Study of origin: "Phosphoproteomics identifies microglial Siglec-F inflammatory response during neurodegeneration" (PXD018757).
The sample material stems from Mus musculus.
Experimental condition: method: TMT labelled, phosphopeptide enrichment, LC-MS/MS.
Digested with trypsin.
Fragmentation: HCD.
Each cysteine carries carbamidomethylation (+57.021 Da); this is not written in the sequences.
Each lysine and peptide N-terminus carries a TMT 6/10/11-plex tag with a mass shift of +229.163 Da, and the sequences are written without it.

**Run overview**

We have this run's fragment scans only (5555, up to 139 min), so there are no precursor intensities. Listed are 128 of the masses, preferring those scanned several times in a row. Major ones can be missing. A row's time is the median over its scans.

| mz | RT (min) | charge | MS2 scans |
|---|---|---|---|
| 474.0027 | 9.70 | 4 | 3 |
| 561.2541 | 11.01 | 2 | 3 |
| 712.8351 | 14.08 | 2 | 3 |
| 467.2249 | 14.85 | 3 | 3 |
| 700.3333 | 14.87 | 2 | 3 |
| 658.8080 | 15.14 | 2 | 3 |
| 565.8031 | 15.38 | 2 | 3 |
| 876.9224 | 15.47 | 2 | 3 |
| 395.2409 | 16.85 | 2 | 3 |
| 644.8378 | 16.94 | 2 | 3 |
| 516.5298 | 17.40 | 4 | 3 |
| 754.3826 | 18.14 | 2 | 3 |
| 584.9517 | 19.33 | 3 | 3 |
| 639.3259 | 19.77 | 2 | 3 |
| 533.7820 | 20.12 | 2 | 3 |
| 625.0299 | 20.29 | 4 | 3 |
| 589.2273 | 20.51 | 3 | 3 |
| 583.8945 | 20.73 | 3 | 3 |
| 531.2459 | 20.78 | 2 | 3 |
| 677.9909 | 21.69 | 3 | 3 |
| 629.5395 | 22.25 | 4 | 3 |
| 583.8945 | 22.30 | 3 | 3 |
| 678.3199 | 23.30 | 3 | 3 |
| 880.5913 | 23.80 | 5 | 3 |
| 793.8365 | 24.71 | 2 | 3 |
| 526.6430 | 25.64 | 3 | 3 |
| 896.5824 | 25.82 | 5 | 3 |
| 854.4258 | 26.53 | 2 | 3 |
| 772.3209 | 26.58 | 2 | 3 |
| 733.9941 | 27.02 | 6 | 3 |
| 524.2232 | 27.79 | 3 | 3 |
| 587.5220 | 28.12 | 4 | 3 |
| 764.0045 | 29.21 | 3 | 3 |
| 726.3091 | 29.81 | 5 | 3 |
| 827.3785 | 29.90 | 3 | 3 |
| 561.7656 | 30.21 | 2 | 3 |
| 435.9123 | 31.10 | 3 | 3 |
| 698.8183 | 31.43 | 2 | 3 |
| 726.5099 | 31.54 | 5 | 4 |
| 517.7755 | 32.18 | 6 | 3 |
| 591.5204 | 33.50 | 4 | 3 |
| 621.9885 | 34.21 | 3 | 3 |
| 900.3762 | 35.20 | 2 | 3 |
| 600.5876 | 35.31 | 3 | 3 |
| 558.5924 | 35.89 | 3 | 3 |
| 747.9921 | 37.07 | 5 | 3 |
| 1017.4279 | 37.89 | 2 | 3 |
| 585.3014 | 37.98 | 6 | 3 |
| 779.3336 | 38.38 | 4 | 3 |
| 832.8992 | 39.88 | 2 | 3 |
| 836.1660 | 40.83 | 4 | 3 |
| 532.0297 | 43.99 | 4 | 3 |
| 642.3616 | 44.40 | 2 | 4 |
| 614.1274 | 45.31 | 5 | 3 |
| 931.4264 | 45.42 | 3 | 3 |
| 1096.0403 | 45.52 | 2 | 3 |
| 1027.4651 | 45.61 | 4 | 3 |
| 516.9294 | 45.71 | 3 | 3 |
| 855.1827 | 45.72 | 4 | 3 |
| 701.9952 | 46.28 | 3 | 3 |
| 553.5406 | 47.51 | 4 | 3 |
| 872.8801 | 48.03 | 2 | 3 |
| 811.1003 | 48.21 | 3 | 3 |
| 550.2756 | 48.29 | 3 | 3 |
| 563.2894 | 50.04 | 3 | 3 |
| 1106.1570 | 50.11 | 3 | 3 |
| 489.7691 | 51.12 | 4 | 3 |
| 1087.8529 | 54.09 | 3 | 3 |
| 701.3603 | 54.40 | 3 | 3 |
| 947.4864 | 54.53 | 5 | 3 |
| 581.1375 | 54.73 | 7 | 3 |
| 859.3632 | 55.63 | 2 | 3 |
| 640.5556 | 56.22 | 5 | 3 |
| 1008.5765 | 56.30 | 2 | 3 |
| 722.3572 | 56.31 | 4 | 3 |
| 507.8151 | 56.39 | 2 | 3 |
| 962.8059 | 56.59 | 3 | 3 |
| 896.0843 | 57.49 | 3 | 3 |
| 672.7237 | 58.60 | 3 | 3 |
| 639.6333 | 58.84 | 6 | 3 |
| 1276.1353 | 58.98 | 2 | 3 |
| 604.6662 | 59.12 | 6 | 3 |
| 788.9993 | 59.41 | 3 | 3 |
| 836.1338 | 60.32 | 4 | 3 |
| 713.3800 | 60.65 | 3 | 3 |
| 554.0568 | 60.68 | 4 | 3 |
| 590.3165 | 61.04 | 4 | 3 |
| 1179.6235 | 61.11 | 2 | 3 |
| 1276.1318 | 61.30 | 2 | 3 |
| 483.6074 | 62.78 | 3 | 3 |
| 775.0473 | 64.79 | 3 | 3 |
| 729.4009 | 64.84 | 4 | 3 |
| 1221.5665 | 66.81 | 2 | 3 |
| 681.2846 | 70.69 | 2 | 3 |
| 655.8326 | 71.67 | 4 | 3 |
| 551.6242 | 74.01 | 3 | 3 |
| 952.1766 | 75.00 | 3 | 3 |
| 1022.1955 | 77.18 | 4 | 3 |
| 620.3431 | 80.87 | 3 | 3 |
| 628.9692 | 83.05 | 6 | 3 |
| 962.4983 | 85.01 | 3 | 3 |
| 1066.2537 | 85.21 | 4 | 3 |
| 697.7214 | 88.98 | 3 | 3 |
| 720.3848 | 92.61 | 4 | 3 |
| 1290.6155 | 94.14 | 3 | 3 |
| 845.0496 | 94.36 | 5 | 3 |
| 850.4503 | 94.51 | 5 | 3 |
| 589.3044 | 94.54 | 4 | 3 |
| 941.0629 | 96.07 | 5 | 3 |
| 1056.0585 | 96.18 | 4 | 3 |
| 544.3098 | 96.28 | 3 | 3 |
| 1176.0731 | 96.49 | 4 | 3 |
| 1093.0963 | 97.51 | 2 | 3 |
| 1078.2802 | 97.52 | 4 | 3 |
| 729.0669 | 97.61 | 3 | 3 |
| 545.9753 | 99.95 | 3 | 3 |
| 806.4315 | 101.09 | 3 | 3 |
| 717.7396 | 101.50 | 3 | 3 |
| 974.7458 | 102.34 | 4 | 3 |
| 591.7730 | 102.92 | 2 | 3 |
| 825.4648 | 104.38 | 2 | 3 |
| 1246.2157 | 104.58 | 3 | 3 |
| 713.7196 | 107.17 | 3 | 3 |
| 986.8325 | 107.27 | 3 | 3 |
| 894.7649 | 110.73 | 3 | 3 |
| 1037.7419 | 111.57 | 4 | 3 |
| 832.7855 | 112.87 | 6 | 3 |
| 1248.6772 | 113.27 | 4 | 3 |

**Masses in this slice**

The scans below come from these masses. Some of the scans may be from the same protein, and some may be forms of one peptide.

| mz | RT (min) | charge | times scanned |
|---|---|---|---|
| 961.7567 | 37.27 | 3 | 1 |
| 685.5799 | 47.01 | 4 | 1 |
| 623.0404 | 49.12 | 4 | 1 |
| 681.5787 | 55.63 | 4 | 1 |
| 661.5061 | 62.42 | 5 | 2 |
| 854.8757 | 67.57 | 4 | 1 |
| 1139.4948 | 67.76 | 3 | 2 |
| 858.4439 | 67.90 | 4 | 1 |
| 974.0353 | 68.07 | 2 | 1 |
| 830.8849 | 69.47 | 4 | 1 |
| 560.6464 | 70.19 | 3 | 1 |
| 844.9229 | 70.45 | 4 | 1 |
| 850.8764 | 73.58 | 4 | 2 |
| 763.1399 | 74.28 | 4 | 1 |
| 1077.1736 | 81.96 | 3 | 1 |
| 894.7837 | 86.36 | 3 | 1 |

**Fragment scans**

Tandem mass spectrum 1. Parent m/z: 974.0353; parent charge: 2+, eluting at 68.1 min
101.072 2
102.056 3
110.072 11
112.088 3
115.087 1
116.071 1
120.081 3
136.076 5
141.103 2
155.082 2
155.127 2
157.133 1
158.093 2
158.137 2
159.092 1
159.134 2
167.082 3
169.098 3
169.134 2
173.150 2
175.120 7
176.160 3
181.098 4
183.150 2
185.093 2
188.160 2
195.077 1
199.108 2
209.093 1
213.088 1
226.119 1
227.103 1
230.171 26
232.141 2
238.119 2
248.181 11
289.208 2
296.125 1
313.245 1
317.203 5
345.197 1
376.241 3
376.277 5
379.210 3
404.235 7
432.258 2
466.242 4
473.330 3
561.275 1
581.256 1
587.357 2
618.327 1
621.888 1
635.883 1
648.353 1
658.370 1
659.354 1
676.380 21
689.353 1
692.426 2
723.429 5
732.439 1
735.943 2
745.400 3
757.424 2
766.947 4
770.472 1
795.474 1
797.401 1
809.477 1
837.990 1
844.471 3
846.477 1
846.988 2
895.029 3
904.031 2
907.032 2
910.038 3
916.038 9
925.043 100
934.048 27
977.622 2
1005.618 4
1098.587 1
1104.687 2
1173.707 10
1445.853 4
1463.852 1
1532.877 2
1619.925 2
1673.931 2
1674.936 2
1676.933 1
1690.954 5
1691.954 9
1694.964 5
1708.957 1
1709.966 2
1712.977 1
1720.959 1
Candidates: {"SSPFKVS[+79.9663]PLSFGR": 0.99}
Peak annotations:
112.088: immonium R-NH3
120.081: immonium F
158.093: y1-NH3
167.082: int(SP-H2O)
175.120: y1
185.093: int(SP)
230.171: intact tag
232.141: y2
289.208: a1
317.203: b1
376.241: a2
379.210: y3
404.235: b2
466.242: y4
587.357: b7-H3PO4²⁺
635.883: b8-H3PO4²⁺
648.353: b4
658.370: y6-H2O
659.354: y6-NH3
676.380: y6
692.426: b9-H3PO4²⁺
723.429: y11-H3PO4²⁺
735.943: b10-H3PO4²⁺
745.400: y7-H3PO4
766.947: y12-H3PO4²⁺
809.477: b11-H3PO4²⁺
837.990: b12-H3PO4²⁺
844.471: y8-H3PO4
925.043: precursor-H3PO4²⁺
977.622: a5
1005.618: b5
1104.687: b6
1173.707: b7-H3PO4
1445.853: y11-H3PO4
1532.877: y12-H3PO4

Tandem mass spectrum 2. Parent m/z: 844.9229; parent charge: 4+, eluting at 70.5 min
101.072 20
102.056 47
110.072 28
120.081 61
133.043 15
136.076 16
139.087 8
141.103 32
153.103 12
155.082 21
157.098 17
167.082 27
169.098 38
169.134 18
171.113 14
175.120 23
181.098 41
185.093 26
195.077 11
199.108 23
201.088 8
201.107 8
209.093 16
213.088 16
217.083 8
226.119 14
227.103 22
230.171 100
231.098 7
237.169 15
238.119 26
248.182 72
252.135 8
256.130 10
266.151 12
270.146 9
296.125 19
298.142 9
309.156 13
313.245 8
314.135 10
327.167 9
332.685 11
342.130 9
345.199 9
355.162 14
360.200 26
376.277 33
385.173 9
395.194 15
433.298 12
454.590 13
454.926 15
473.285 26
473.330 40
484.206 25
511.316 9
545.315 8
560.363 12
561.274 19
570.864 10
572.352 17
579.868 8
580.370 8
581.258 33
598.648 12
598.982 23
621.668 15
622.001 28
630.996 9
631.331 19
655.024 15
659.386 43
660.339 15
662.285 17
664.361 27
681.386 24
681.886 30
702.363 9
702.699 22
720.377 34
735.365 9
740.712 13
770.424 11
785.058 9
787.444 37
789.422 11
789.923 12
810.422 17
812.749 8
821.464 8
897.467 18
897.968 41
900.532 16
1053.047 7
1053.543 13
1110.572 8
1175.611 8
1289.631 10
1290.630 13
Candidates: {"RYDKPQDSEFS[+79.9663]PVDNCLQSVLGQR": 0.98}
Peak annotations:
101.072: immonium Q
102.056: immonium E
120.081: immonium F
133.043: immonium C(cam)
136.076: immonium Y
175.120: y1
230.171: intact tag
332.685: b3²⁺
360.200: y3
454.590: b7³⁺
454.926: b7³⁺ iso1
473.285: y4
511.316: b4²⁺
572.352: y5
659.386: y6
664.361: b3
681.386: b7²⁺
681.886: b7²⁺ iso1
770.424: y7-NH3
787.444: y7
789.422: b9²⁺
789.923: b9²⁺ iso1
897.467: b11-H3PO4²⁺
900.532: y8
1053.047: b14-H3PO4²⁺
1053.543: b14-H3PO4²⁺ iso1
1289.631: y11
1290.630: y11 iso1

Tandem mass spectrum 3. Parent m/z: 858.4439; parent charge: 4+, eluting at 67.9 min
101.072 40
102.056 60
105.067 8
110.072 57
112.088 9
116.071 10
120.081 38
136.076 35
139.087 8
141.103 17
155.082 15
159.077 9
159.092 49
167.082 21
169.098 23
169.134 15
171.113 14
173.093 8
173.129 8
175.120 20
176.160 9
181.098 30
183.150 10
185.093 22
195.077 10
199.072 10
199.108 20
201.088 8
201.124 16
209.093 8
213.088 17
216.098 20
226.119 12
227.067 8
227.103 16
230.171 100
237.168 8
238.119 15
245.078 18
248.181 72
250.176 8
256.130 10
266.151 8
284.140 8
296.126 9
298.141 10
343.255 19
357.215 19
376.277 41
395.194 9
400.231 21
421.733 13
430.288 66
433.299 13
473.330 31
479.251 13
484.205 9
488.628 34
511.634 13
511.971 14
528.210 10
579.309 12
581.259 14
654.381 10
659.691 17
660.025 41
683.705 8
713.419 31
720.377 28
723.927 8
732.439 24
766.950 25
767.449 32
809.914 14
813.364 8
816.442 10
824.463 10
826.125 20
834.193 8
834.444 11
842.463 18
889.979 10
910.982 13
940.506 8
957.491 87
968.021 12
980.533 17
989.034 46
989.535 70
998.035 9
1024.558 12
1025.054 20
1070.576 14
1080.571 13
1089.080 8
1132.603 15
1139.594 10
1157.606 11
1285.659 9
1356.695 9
Candidates: {"LSPWEDLSQAPTMDS[+79.9663]PLEKNPRPAGR": 0.99}
Peak annotations:
101.072: immonium Q
102.056: immonium E
112.088: immonium R-NH3
159.092: immonium W
175.120: y1
226.119: int(PAG)
230.171: intact tag
343.255: b1
400.231: y4
430.288: b2
488.628: y11³⁺
528.210: int(PWED)
713.419: b4
723.927: y11-NH3²⁺
732.439: y11²⁺
766.950: y12-H3PO4²⁺
767.449: y12-H3PO4²⁺ iso1
842.463: b5
889.979: y14-H3PO4²⁺
940.506: y15-H3PO4²⁺
957.491: b6
989.034: y16-H3PO4²⁺
989.535: y16-H3PO4²⁺ iso1
1024.558: y17-H3PO4²⁺
1025.054: y17-H3PO4²⁺ iso1
1070.576: b7
1139.594: b8-H2O
1157.606: b8
1285.659: b9
1356.695: b10

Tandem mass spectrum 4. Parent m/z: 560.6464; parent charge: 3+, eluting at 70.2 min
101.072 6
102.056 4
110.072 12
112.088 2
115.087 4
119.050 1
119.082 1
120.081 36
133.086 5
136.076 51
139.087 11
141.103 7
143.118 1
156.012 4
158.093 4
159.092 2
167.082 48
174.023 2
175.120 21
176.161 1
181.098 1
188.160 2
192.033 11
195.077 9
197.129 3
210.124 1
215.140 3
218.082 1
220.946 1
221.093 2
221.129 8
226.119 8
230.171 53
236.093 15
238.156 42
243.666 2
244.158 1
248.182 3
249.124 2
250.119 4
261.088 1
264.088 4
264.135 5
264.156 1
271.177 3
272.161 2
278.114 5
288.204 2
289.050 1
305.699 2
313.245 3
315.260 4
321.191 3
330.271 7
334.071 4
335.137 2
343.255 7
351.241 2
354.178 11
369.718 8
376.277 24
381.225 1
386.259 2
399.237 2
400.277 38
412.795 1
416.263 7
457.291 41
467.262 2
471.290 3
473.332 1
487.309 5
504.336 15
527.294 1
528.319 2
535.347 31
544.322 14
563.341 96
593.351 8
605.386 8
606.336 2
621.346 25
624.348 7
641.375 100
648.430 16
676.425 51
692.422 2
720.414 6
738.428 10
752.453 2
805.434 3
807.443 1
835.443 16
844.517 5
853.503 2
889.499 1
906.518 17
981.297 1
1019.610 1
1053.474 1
Candidates: {"LGYLVS[+79.9663]PPQQIR": 0.99}
Peak annotations:
101.072: immonium Q
112.088: immonium R-NH3
136.076: immonium Y
158.093: y1-NH3
175.120: y1
221.093: int(GY)
226.119: int(PQ)
230.171: intact tag
271.177: y2-NH3
288.204: y2
315.260: a1
321.191: y5²⁺
343.255: b1
354.178: int(PQQ)
369.718: y6²⁺
399.237: y3-NH3
400.277: b2
416.263: y3
467.262: int(PQQI)
527.294: y4-NH3
535.347: a3
544.322: y4
563.341: b3
624.348: y5-NH3
641.375: y5
648.430: a4
676.425: b4
738.428: y6
807.443: y7-H3PO4
844.517: b6-H3PO4
906.518: y8-H3PO4
1019.610: y9-H3PO4

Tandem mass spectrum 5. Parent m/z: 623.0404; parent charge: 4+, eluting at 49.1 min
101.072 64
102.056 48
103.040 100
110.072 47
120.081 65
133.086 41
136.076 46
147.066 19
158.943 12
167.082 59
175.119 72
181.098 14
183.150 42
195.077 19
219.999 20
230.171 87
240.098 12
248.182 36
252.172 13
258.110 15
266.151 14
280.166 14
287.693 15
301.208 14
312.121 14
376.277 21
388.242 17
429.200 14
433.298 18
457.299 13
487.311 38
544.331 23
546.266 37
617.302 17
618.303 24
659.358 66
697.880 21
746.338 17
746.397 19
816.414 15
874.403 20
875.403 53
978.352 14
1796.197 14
Candidates: {"ASVGDSSQEFS[+79.9663]PIQEAQQDR via the M+1 peak": 0.45, "ASVGDSS[+79.9663]QEFSPIQEAQQDR via the M+1 peak": 0.45}
The doubt is over which residue is modified.
Peak annotations, assuming the first:
101.072: immonium Q
102.056: immonium E
120.081: immonium F
175.119: y1
230.171: intact tag
301.208: b1
388.242: b2
487.311: b3
544.331: b4
546.266: y4
617.302: y5
618.303: y5 iso1
659.358: b5
746.338: y6
746.397: b6
874.403: y7
875.403: y7 iso1

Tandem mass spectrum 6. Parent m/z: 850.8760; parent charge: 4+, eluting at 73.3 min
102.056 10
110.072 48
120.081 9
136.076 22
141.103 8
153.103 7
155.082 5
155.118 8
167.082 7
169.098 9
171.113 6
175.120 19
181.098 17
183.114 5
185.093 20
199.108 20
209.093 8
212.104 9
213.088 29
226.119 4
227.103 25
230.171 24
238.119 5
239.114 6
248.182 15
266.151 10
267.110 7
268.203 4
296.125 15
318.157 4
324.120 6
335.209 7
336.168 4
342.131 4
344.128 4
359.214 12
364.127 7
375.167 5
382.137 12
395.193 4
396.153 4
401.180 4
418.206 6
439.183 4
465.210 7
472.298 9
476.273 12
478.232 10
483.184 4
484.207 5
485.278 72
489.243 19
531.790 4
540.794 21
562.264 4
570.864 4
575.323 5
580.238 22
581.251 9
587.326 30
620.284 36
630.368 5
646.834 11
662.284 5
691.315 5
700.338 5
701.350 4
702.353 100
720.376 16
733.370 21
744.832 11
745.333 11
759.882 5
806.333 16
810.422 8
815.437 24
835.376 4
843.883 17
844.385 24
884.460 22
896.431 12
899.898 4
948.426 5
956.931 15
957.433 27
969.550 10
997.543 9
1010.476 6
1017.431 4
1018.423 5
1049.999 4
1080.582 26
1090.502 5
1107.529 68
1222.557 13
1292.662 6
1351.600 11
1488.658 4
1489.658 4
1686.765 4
Candidates: {"ELDDIS[+79.9663]LT[+79.9663]PDPEPTHEDPNYLMANER": 0.99}
Peak annotations:
102.056: immonium E
110.072: immonium H
136.076: immonium Y
171.113: int(PT-CO)
175.120: y1
181.098: int(PT-H2O)
185.093: int(PD-CO)
199.108: int(PT)
209.093: int(PE-H2O)
212.104: int(PN)
213.088: int(PD)
227.103: int(PE)
230.171: intact tag
239.114: int(TH)
267.110: int(HE)
318.157: int(PTH-H2O)
324.120: int(DPE-H2O)
336.168: int(PTH)
342.131: int(DPE)
359.214: b1
364.127: int(HED-H2O)
375.167: int(PNY)
382.137: int(HED)
401.180: y3-NH3
418.206: y3
439.183: int(PDPE)
465.210: int(EPTH)
472.298: b2
483.184: int(THED)
489.243: y4
562.264: int(PEPTH)
580.238: int(PTHED)
587.326: b3
620.284: y5
702.353: b4
733.370: y6
744.832: y12²⁺
745.333: y12²⁺ iso1
815.437: b5
835.376: y14-NH3²⁺
843.883: y14²⁺
844.385: y14²⁺ iso1
884.460: b6-H3PO4
896.431: y7
899.898: y15-NH3²⁺
948.426: y16-NH3²⁺
956.931: y16²⁺
957.433: y16²⁺ iso1
997.543: b7-H3PO4
1010.476: y8
1090.502: y9-NH3
1107.529: y9
1222.557: y10
1351.600: y11
1488.658: y12
1489.658: y12 iso1
1686.765: y14

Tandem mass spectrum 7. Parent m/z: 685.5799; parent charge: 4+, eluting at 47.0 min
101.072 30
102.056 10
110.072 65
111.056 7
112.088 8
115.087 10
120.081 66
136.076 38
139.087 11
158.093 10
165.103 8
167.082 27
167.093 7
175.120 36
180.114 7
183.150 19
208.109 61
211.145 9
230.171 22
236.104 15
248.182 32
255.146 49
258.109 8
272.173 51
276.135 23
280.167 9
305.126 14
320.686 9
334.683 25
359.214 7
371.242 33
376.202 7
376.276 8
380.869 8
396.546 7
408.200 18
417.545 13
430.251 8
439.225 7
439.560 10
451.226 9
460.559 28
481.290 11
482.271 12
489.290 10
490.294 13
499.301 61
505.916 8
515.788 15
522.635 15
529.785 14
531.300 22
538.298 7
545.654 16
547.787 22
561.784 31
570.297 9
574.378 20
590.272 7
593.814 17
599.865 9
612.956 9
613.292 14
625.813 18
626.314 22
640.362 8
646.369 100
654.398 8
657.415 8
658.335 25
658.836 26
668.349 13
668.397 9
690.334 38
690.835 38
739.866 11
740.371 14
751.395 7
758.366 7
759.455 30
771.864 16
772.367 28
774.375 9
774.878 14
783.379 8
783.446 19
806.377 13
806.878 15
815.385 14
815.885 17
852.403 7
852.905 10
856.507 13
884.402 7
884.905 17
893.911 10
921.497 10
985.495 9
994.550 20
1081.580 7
Candidates: {"EATHM[+15.9949]LGHQEYSSS[+79.9663]PLFQVPR": 0.55, "EATHM[+15.9949]LGHQEYS[+79.9663]SSPLFQVPR": 0.30, "EATHM[+15.9949]LGHQEYSS[+79.9663]SPLFQVPR": 0.10}
The doubt is over which residue is modified.
Peak annotations, assuming the first:
101.072: immonium Q
102.056: immonium E
110.072: immonium H
112.088: immonium R-NH3
120.081: immonium F
136.076: immonium Y
158.093: y1-NH3
175.120: y1
183.150: int(PL-CO)
211.145: int(PL)
230.171: intact tag
255.146: y2-NH3
258.109: int(QE)
272.173: y2
276.135: int(FQ)
334.683: b4²⁺
359.214: b1
371.242: y3
408.200: b5²⁺
417.545: b9³⁺
430.251: b2
460.559: b10³⁺
481.290: y4-H2O
482.271: y4-NH3
499.301: y4
531.300: b3
561.784: b8²⁺
625.813: b9²⁺
626.314: b9²⁺ iso1
646.369: y5
690.334: b10²⁺
690.835: b10²⁺ iso1
751.395: b5-CH4SO
759.455: y6
771.864: b11²⁺
772.367: b11²⁺ iso1
806.377: b12-H2O²⁺
806.878: b12-H2O²⁺ iso1
856.507: y7
921.497: b7-CH4SO
985.495: b7

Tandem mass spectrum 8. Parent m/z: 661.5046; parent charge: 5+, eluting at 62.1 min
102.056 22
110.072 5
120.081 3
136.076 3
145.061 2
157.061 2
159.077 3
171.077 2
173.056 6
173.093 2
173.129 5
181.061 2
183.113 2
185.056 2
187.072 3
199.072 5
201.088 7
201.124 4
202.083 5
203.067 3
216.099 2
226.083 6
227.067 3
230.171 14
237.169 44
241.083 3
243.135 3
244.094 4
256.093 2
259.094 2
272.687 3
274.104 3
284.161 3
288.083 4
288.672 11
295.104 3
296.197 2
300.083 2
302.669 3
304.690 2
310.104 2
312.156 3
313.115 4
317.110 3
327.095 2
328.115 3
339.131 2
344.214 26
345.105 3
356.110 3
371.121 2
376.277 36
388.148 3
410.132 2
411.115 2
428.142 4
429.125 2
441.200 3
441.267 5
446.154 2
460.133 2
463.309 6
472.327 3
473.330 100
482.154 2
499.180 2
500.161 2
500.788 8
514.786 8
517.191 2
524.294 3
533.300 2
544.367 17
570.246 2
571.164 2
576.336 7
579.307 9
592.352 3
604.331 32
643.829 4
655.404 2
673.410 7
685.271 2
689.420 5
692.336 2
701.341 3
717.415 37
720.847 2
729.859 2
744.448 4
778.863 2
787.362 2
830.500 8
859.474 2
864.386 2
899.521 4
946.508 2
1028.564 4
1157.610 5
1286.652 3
Candidates: {"NPYLLS[+79.9663]EEEDGDGDASIENSDAEAPK": 0.99}
Peak annotations:
102.056: immonium E
136.076: immonium Y
145.061: int(DG-CO)
159.077: int(AS)
173.056: int(DG)
173.093: int(AE-CO)
173.129: int(SI-CO)
183.113: int(SI-H2O)
185.056: int(SD-H2O)
187.072: int(DA)
201.088: int(AE)
201.124: int(SI)
202.083: int(NS)
203.067: int(SD)
216.099: int(EN-CO)
226.083: int(EN-H2O)
230.171: intact tag
237.169: y2²⁺
241.083: int(EE-H2O)
243.135: int(IE)
244.094: int(EN)
256.093: int(DAS-H2O)
259.094: int(EE)
272.687: y3²⁺
274.104: int(DAS)
288.083: int(DGD)
317.110: int(NSD)
344.214: b1
345.105: int(DGDG)
376.277: y1
388.148: int(NSDA)
410.132: int(LS[+79.9663]E)
441.267: b2
446.154: int(ENSD)
473.330: y2
544.367: y3
576.336: a3
604.331: b3
655.404: y4-H2O
673.410: y4
689.420: a4
717.415: b4
744.448: y5
830.500: b5
859.474: y6
899.521: b6-H3PO4
946.508: y7
1028.564: b7-H3PO4
1157.610: b8-H3PO4
1286.652: b9-H3PO4

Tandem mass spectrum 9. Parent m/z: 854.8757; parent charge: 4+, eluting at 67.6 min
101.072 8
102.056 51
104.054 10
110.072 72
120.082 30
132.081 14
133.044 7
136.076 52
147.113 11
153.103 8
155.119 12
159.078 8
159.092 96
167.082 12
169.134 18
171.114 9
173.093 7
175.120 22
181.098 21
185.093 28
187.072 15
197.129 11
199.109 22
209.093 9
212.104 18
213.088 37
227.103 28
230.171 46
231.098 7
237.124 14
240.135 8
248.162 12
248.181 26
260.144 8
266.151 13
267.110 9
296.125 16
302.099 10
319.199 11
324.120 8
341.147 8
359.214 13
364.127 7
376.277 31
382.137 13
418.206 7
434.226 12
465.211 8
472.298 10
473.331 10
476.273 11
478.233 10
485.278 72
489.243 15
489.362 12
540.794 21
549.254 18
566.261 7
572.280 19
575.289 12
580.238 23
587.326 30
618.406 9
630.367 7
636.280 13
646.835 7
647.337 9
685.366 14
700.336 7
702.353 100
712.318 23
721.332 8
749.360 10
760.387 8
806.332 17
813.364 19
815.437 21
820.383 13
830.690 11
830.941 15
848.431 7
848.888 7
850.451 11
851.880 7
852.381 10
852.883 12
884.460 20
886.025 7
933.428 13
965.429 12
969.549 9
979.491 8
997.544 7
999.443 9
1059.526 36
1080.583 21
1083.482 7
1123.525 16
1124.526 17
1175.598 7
Compared with scan 6, the neutral mass is about 16.00 Da heavier. Shared peaks include that scan's b1, b2, b3, b4, b5, y1, y3 and y4. Moved by the same mass, divided by the ion's charge: that scan's y5 to 636.280, y6 to 749.360, y9 to 1123.525, y14²⁺ to 851.880.
Candidates: {"ELDDIS[+79.9663]LT[+79.9663]PDPEPTHEDPNYLM[+15.9949]ANER": 0.95}
Peak annotations:
102.056: immonium E
104.054: immonium M
110.072: immonium H
136.076: immonium Y
175.120: y1
230.171: intact tag
359.214: b1
364.127: int(HED-H2O)
382.137: int(HED)
418.206: y3
465.211: int(EPTH)
472.298: b2
489.243: y4
572.280: y5-CH4SO
580.238: int(PTHED)
587.326: b3
636.280: y5
685.366: y6-CH4SO
702.353: b4
749.360: y6
815.437: b5
848.431: y7-CH4SO
851.880: y14²⁺
852.381: y14²⁺ iso1
852.883: y14²⁺ iso2
884.460: b6-H3PO4
997.544: b7-H3PO4
1059.526: y9-CH4SO
1123.525: y9
1124.526: y9 iso1

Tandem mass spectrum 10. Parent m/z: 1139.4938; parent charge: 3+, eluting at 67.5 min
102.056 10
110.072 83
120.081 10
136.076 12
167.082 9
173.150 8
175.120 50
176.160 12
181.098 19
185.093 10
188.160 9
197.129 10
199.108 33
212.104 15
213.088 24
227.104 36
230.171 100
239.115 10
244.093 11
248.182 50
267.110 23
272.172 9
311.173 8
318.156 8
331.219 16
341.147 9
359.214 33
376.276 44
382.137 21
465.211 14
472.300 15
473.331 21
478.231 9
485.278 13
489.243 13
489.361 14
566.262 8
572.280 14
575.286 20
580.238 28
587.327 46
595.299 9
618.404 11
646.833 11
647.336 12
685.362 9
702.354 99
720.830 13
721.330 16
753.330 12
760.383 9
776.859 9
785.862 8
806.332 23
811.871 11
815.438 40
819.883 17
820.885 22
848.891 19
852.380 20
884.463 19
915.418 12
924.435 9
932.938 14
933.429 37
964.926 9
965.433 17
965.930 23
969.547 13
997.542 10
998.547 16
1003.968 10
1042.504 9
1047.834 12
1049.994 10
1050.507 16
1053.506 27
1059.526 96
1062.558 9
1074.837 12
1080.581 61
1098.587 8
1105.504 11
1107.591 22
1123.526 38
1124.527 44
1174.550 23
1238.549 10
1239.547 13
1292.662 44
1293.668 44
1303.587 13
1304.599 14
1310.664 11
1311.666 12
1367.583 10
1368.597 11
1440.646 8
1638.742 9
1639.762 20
Candidates: {"ELDDIS[+79.9663]LTPDPEPT[+79.9663]HEDPNYLM[+15.9949]ANER": 0.35, "ELDDISLT[+79.9663]PDPEPT[+79.9663]HEDPNYLM[+15.9949]ANER": 0.30, "ELDDIS[+79.9663]LT[+79.9663]PDPEPTHEDPNYLM[+15.9949]ANER": 0.30}
The doubt is over which residue is modified.
Peak annotations, assuming the first:
102.056: immonium E
110.072: immonium H
136.076: immonium Y
175.120: y1
230.171: intact tag
331.219: a1
359.214: b1
382.137: int(S[+79.9663]LT)
472.300: b2
489.243: y4
572.280: y5-CH4SO
587.327: b3
685.362: y6-CH4SO
702.354: b4
815.438: b5
884.463: b6-H3PO4
997.542: b7-H3PO4
1059.526: y9-CH4SO
1098.587: b8-H3PO4
1123.526: y9
1124.527: y9 iso1
1174.550: y10-CH4SO
1238.549: y10
1239.547: y10 iso1
1310.664: b10-H3PO4
1311.666: b10-H3PO4 iso1
1367.583: y11
1368.597: y11 iso1

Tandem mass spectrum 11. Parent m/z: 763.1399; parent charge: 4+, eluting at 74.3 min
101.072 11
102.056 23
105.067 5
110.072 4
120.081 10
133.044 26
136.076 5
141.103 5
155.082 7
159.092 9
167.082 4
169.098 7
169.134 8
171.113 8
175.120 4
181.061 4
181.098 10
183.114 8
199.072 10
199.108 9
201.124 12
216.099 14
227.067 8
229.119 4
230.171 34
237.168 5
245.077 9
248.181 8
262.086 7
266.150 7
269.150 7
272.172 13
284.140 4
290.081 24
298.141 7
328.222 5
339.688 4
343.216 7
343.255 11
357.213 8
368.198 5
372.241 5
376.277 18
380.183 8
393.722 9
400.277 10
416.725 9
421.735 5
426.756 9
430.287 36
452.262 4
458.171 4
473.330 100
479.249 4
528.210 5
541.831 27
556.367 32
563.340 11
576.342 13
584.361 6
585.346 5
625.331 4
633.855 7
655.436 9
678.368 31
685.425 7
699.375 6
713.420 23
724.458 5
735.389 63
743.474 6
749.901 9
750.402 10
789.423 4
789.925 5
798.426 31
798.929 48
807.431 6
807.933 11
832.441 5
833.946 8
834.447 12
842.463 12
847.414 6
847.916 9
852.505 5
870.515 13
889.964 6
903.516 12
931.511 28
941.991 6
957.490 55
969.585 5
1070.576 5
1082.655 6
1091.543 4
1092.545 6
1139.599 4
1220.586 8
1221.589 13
Relative to scan 3, the neutral mass is about 381.22 Da lighter. Shared peaks include that scan's b1, b2, b4, b5, b6, b7 and y1. Shifted by that mass, divided by the ion's charge: scan 3's y11²⁺ to 541.831 (y7²⁺ here).
Candidates: {"LSPWEDLSQAPTMDS[+79.9663]PLEKNPR": 0.99}
Peak annotations:
101.072: immonium Q
102.056: immonium E
159.092: immonium W
175.120: y1
230.171: intact tag
272.172: y2
343.255: b1
372.241: y4²⁺
430.287: b2
528.210: int(PWED)
541.831: y7²⁺
576.342: y8-H3PO4²⁺
625.331: y8²⁺
633.855: y9-H3PO4²⁺
685.425: a4
699.375: y10-H3PO4²⁺
713.420: b4
743.474: y4
749.901: y11-H3PO4²⁺
750.402: y11-H3PO4²⁺ iso1
798.426: y12-H3PO4²⁺
798.929: y12-H3PO4²⁺ iso1
833.946: y13-H3PO4²⁺
834.447: y13-H3PO4²⁺ iso1
842.463: b5
847.414: y12²⁺
847.916: y12²⁺ iso1
957.490: b6
1070.576: b7
1082.655: y7
1139.599: b8-H2O

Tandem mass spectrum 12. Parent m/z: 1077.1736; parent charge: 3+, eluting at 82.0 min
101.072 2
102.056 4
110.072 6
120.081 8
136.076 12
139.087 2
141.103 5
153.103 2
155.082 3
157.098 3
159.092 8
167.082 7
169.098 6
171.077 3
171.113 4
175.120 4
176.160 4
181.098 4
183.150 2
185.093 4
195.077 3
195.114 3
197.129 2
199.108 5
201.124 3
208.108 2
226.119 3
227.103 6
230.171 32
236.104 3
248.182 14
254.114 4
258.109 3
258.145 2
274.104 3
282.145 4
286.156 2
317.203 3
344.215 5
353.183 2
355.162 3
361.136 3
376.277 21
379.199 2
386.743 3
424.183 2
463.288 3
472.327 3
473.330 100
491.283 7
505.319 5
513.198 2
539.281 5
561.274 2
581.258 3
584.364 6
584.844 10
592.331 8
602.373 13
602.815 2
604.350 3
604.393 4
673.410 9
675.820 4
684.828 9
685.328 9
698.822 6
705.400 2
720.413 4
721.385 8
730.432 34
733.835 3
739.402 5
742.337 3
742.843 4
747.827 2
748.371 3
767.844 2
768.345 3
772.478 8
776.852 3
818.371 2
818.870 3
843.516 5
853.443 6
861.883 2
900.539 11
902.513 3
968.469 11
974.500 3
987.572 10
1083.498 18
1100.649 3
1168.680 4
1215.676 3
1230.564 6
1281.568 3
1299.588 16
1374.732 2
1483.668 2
Candidates: {"NFTFNDDFS[+79.9663]PSSTSSADLSGLGAEPK": 0.95}
Peak annotations:
102.056: immonium E
120.081: immonium F
157.098: int(PS-CO)
167.082: int(PS-H2O)
171.113: int(GL)
185.093: int(PS)
199.108: int(EP-CO)
201.124: int(LS)
227.103: int(EP)
230.171: intact tag
258.109: int(GAE)
258.145: int(LSG)
274.104: int(SAD)
344.215: b1
355.162: int(GAEP)
361.136: int(SSAD)
376.277: y1
463.288: a2
473.330: y2
491.283: b2
584.364: y3-H2O
592.331: b3
602.373: y3
673.410: y4
721.385: b4-H2O
730.432: y5
739.402: b4
843.516: y6
853.443: b5
900.539: y7
968.469: b6
987.572: y8
1083.498: b7
1100.649: y9
1215.676: y10
1230.564: b8
1299.588: b9-H3PO4
1483.668: b11-H3PO4

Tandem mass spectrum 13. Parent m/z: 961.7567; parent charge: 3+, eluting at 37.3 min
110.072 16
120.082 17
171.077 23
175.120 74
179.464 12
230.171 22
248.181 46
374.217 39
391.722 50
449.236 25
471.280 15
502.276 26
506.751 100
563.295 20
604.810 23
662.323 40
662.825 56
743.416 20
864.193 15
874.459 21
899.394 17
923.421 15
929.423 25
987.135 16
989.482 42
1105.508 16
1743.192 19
Candidates: {"RPSPDDDLT[+79.9663]DEDNDDMQLQAQR": 0.99}
Peak annotations:
175.120: y1
230.171: intact tag
374.217: y3
391.722: b5²⁺
449.236: b6²⁺
502.276: y4
506.751: b7²⁺
563.295: b8²⁺
604.810: b9-H3PO4²⁺
662.323: b10-H3PO4²⁺
662.825: b10-H3PO4²⁺ iso1
743.416: y6
874.459: y7
989.482: y8

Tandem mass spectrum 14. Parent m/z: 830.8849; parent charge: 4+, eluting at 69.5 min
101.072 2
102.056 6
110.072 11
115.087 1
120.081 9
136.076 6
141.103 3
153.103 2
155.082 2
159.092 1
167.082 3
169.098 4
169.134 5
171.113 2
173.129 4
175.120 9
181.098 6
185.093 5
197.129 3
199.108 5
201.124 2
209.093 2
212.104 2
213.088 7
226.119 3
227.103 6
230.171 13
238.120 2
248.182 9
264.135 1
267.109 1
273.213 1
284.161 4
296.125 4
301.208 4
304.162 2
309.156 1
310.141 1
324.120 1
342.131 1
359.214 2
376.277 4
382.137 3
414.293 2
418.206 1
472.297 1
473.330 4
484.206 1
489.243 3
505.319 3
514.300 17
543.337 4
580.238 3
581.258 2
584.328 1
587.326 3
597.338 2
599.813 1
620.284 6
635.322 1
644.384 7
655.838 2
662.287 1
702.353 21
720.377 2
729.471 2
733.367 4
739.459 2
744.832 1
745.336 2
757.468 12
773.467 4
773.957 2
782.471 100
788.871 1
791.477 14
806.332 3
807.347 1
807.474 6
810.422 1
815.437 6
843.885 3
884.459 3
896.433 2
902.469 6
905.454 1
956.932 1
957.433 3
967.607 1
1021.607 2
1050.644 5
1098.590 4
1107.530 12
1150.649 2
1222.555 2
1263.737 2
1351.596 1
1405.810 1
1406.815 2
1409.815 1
Against scan 6, this peptide measures about 79.96 Da lighter. Shared peaks include that scan's y6, y7, y9, y10, y11, y12²⁺, y14²⁺ and y16²⁺.
Candidates: {"ELDDISLT[+79.9663]PDPEPTHEDPNYLMANER": 0.98}
Peak annotations:
102.056: immonium E
110.072: immonium H
136.076: immonium Y
175.120: y1
230.171: intact tag
304.162: y2
310.141: int(PDP)
324.120: int(DPE-H2O)
342.131: int(DPE)
359.214: b1
382.137: int(SLT[+79.9663])
418.206: y3
472.297: b2
489.243: y4
580.238: int(PTHED)
587.326: b3
620.284: y5
702.353: b4
733.367: y6
744.832: y12²⁺
745.336: y12²⁺ iso1
815.437: b5
843.885: y14²⁺
884.459: b6-H2O
896.433: y7
902.469: b6
956.932: y16²⁺
1098.590: b8-H3PO4
1107.530: y9
1222.555: y10
1351.596: y11

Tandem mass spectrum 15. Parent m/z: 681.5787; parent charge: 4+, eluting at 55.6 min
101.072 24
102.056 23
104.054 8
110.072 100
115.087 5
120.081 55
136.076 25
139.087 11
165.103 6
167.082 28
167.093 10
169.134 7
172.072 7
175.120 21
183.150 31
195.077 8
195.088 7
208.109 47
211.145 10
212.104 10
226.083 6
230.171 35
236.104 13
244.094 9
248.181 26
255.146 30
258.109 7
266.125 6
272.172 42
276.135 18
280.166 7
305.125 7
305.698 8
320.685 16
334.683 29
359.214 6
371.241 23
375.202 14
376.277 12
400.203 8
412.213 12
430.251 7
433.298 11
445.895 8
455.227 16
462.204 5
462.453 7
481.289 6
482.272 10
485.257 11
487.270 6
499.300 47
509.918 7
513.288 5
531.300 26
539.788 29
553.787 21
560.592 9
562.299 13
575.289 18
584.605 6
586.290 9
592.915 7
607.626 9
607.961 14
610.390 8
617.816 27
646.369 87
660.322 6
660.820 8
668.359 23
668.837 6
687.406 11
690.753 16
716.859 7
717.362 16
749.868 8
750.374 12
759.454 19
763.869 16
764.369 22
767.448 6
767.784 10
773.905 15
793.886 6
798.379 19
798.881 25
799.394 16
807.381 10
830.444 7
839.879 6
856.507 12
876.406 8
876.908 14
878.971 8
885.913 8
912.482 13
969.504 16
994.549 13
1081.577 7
Candidates: {"EATHMLGHQEYSSS[+79.9663]PLFQVPR": 0.70, "EATHMLGHQEYS[+79.9663]SSPLFQVPR": 0.15, "EATHMLGHQEYSS[+79.9663]SPLFQVPR": 0.15}
The doubt is over which residue is modified.
Peak annotations, assuming the first:
101.072: immonium Q
102.056: immonium E
104.054: immonium M
110.072: immonium H
120.081: immonium F
136.076: immonium Y
167.093: int(GH-CO)
175.120: y1
183.150: int(PL-CO)
195.088: int(GH)
211.145: int(PL)
230.171: intact tag
255.146: y2-NH3
258.109: int(QE)
266.125: int(HQ)
272.172: y2
276.135: int(FQ)
334.683: b4²⁺
359.214: b1
371.241: y3
375.202: int(FQV)
400.203: b5²⁺
412.213: b9³⁺
430.251: b2
455.227: b10³⁺
481.289: y4-H2O
482.272: y4-NH3
485.257: b7²⁺
499.300: y4
513.288: b3-H2O
531.300: b3
553.787: b8²⁺
617.816: b9²⁺
646.369: y5
668.359: b4
759.454: y6
763.869: b11²⁺
764.369: b11²⁺ iso1
798.379: b12-H2O²⁺
798.881: b12-H2O²⁺ iso1
799.394: b5
807.381: b12²⁺
856.507: y7
912.482: b6
969.504: b7

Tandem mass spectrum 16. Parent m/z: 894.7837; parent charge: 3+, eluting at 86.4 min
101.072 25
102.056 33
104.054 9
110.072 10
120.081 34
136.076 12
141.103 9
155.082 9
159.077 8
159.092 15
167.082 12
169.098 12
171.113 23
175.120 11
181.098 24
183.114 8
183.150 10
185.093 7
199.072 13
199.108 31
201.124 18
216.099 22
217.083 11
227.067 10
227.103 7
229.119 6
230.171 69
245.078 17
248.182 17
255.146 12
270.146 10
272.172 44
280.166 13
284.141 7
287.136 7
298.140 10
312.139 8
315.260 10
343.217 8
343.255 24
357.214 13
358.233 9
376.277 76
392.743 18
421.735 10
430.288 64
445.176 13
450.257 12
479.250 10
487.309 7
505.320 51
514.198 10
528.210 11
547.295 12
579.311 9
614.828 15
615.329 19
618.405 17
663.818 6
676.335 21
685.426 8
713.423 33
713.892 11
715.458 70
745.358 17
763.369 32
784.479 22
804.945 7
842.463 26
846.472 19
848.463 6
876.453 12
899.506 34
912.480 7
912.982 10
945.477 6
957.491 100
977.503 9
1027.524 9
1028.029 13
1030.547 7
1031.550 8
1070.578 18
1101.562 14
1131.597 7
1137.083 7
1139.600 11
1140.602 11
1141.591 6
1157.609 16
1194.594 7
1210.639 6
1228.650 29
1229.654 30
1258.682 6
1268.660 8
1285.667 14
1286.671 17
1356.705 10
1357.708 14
Relative to scan 11, this peptide measures about 367.20 Da lighter. Shared peaks include scan 11's b1, b2, b4, b5, b6 and b7. Moved by the same mass, divided by the ion's charge: that scan's y4 to 376.277 (y1 here), y7 to 715.458 (y4 here), y7²⁺ to 358.233 (y4²⁺ here), y12²⁺ to 663.818 (y9²⁺ here).
Candidates: {"LSPWEDLSQAPTMDS[+79.9663]PLEK": 0.99}
Peak annotations:
101.072: immonium Q
102.056: immonium E
104.054: immonium M
141.103: int(AP-CO)
159.092: immonium W
167.082: int(SP-H2O)
169.098: int(AP)
171.113: int(PT-CO)
181.098: int(PT-H2O)
183.114: int(LS-H2O)
185.093: int(SP)
199.108: int(PT)
201.124: int(LS)
216.099: int(SQ)
217.083: int(ED-CO)
227.067: int(ED-H2O)
229.119: int(DL)
230.171: intact tag
245.078: int(ED)
270.146: int(APT)
284.141: int(PW)
287.136: int(SQA)
315.260: a1
343.255: b1
358.233: y4²⁺
376.277: y1
392.743: y5-H3PO4²⁺
430.288: b2
445.176: int(PTMD)
450.257: y6-H3PO4²⁺
487.309: y2-H2O
505.320: y2
528.210: int(PWED)
614.828: y9-H3PO4²⁺
615.329: y9-H3PO4²⁺ iso1
618.405: y3
663.818: y9²⁺
685.426: a4
713.423: b4
715.458: y4
763.369: y11²⁺
784.479: y5-H3PO4
842.463: b5
899.506: y6-H3PO4
957.491: b6
1030.547: y7-H3PO4
1031.550: y7-H3PO4 iso1
1070.578: b7
1131.597: y8-H3PO4
1139.600: b8-H2O
1140.602: b8-H2O iso1
1157.609: b8
1228.650: y9-H3PO4
1229.654: y9-H3PO4 iso1
1285.667: b9
1286.671: b9 iso1
1356.705: b10
1357.708: b10 iso1

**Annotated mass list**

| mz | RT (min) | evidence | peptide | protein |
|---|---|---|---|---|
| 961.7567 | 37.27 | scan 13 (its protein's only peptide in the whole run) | RPSPDDDLT[+79.9663]DEDNDDMQLQAQR | Nedd4 (rests on one peptide) |
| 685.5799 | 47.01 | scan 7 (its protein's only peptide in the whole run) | EATHM[+15.9949]LGHQEYSSS[+79.9663]PLFQVPR (site uncertain) | Kiaa1549 (rests on one peptide) |
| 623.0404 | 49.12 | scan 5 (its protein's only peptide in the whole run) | ASVGDSSQEFS[+79.9663]PIQEAQQDR via the M+1 peak (site uncertain) | Rusc2 (rests on one peptide) |
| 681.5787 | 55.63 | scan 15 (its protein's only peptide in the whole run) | EATHMLGHQEYSSS[+79.9663]PLFQVPR (site uncertain) | Kiaa1549 (rests on one peptide) |
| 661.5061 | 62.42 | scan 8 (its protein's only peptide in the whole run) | NPYLLS[+79.9663]EEEDGDGDASIENSDAEAPK | Nemf (rests on one peptide) |
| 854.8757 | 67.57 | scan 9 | ELDDIS[+79.9663]LT[+79.9663]PDPEPTHEDPNYLM[+15.9949]ANER | Rufy3 |
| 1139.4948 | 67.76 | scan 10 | ELDDIS[+79.9663]LTPDPEPT[+79.9663]HEDPNYLM[+15.9949]ANER (site uncertain) | Rufy3 |
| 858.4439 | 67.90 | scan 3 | LSPWEDLSQAPTMDS[+79.9663]PLEKNPRPAGR | Plppr2 |
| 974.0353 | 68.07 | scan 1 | SSPFKVS[+79.9663]PLSFGR | Cavin2 |
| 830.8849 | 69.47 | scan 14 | ELDDISLT[+79.9663]PDPEPTHEDPNYLMANER | Rufy3 |
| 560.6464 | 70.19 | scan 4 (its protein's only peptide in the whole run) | LGYLVS[+79.9663]PPQQIR | Rbbp6 (rests on one peptide) |
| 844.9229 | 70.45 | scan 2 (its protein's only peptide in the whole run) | RYDKPQDSEFS[+79.9663]PVDNCLQSVLGQR | Strip2 (rests on one peptide) |
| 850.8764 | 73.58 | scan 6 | ELDDIS[+79.9663]LT[+79.9663]PDPEPTHEDPNYLMANER | Rufy3 |
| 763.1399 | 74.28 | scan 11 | LSPWEDLSQAPTMDS[+79.9663]PLEKNPR | Plppr2 |
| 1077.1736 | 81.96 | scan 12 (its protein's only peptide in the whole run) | NFTFNDDFS[+79.9663]PSSTSSADLSGLGAEPK | Ppp1r9a (rests on one peptide) |
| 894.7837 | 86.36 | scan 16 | LSPWEDLSQAPTMDS[+79.9663]PLEK | Plppr2 |

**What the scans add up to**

- Scans 3, 11 and 16: 3 peptides of Phospholipid phosphatase-related protein type 2 (Plppr2, Q8VCY8). These scans cover residues 298-323 of its 343 residues.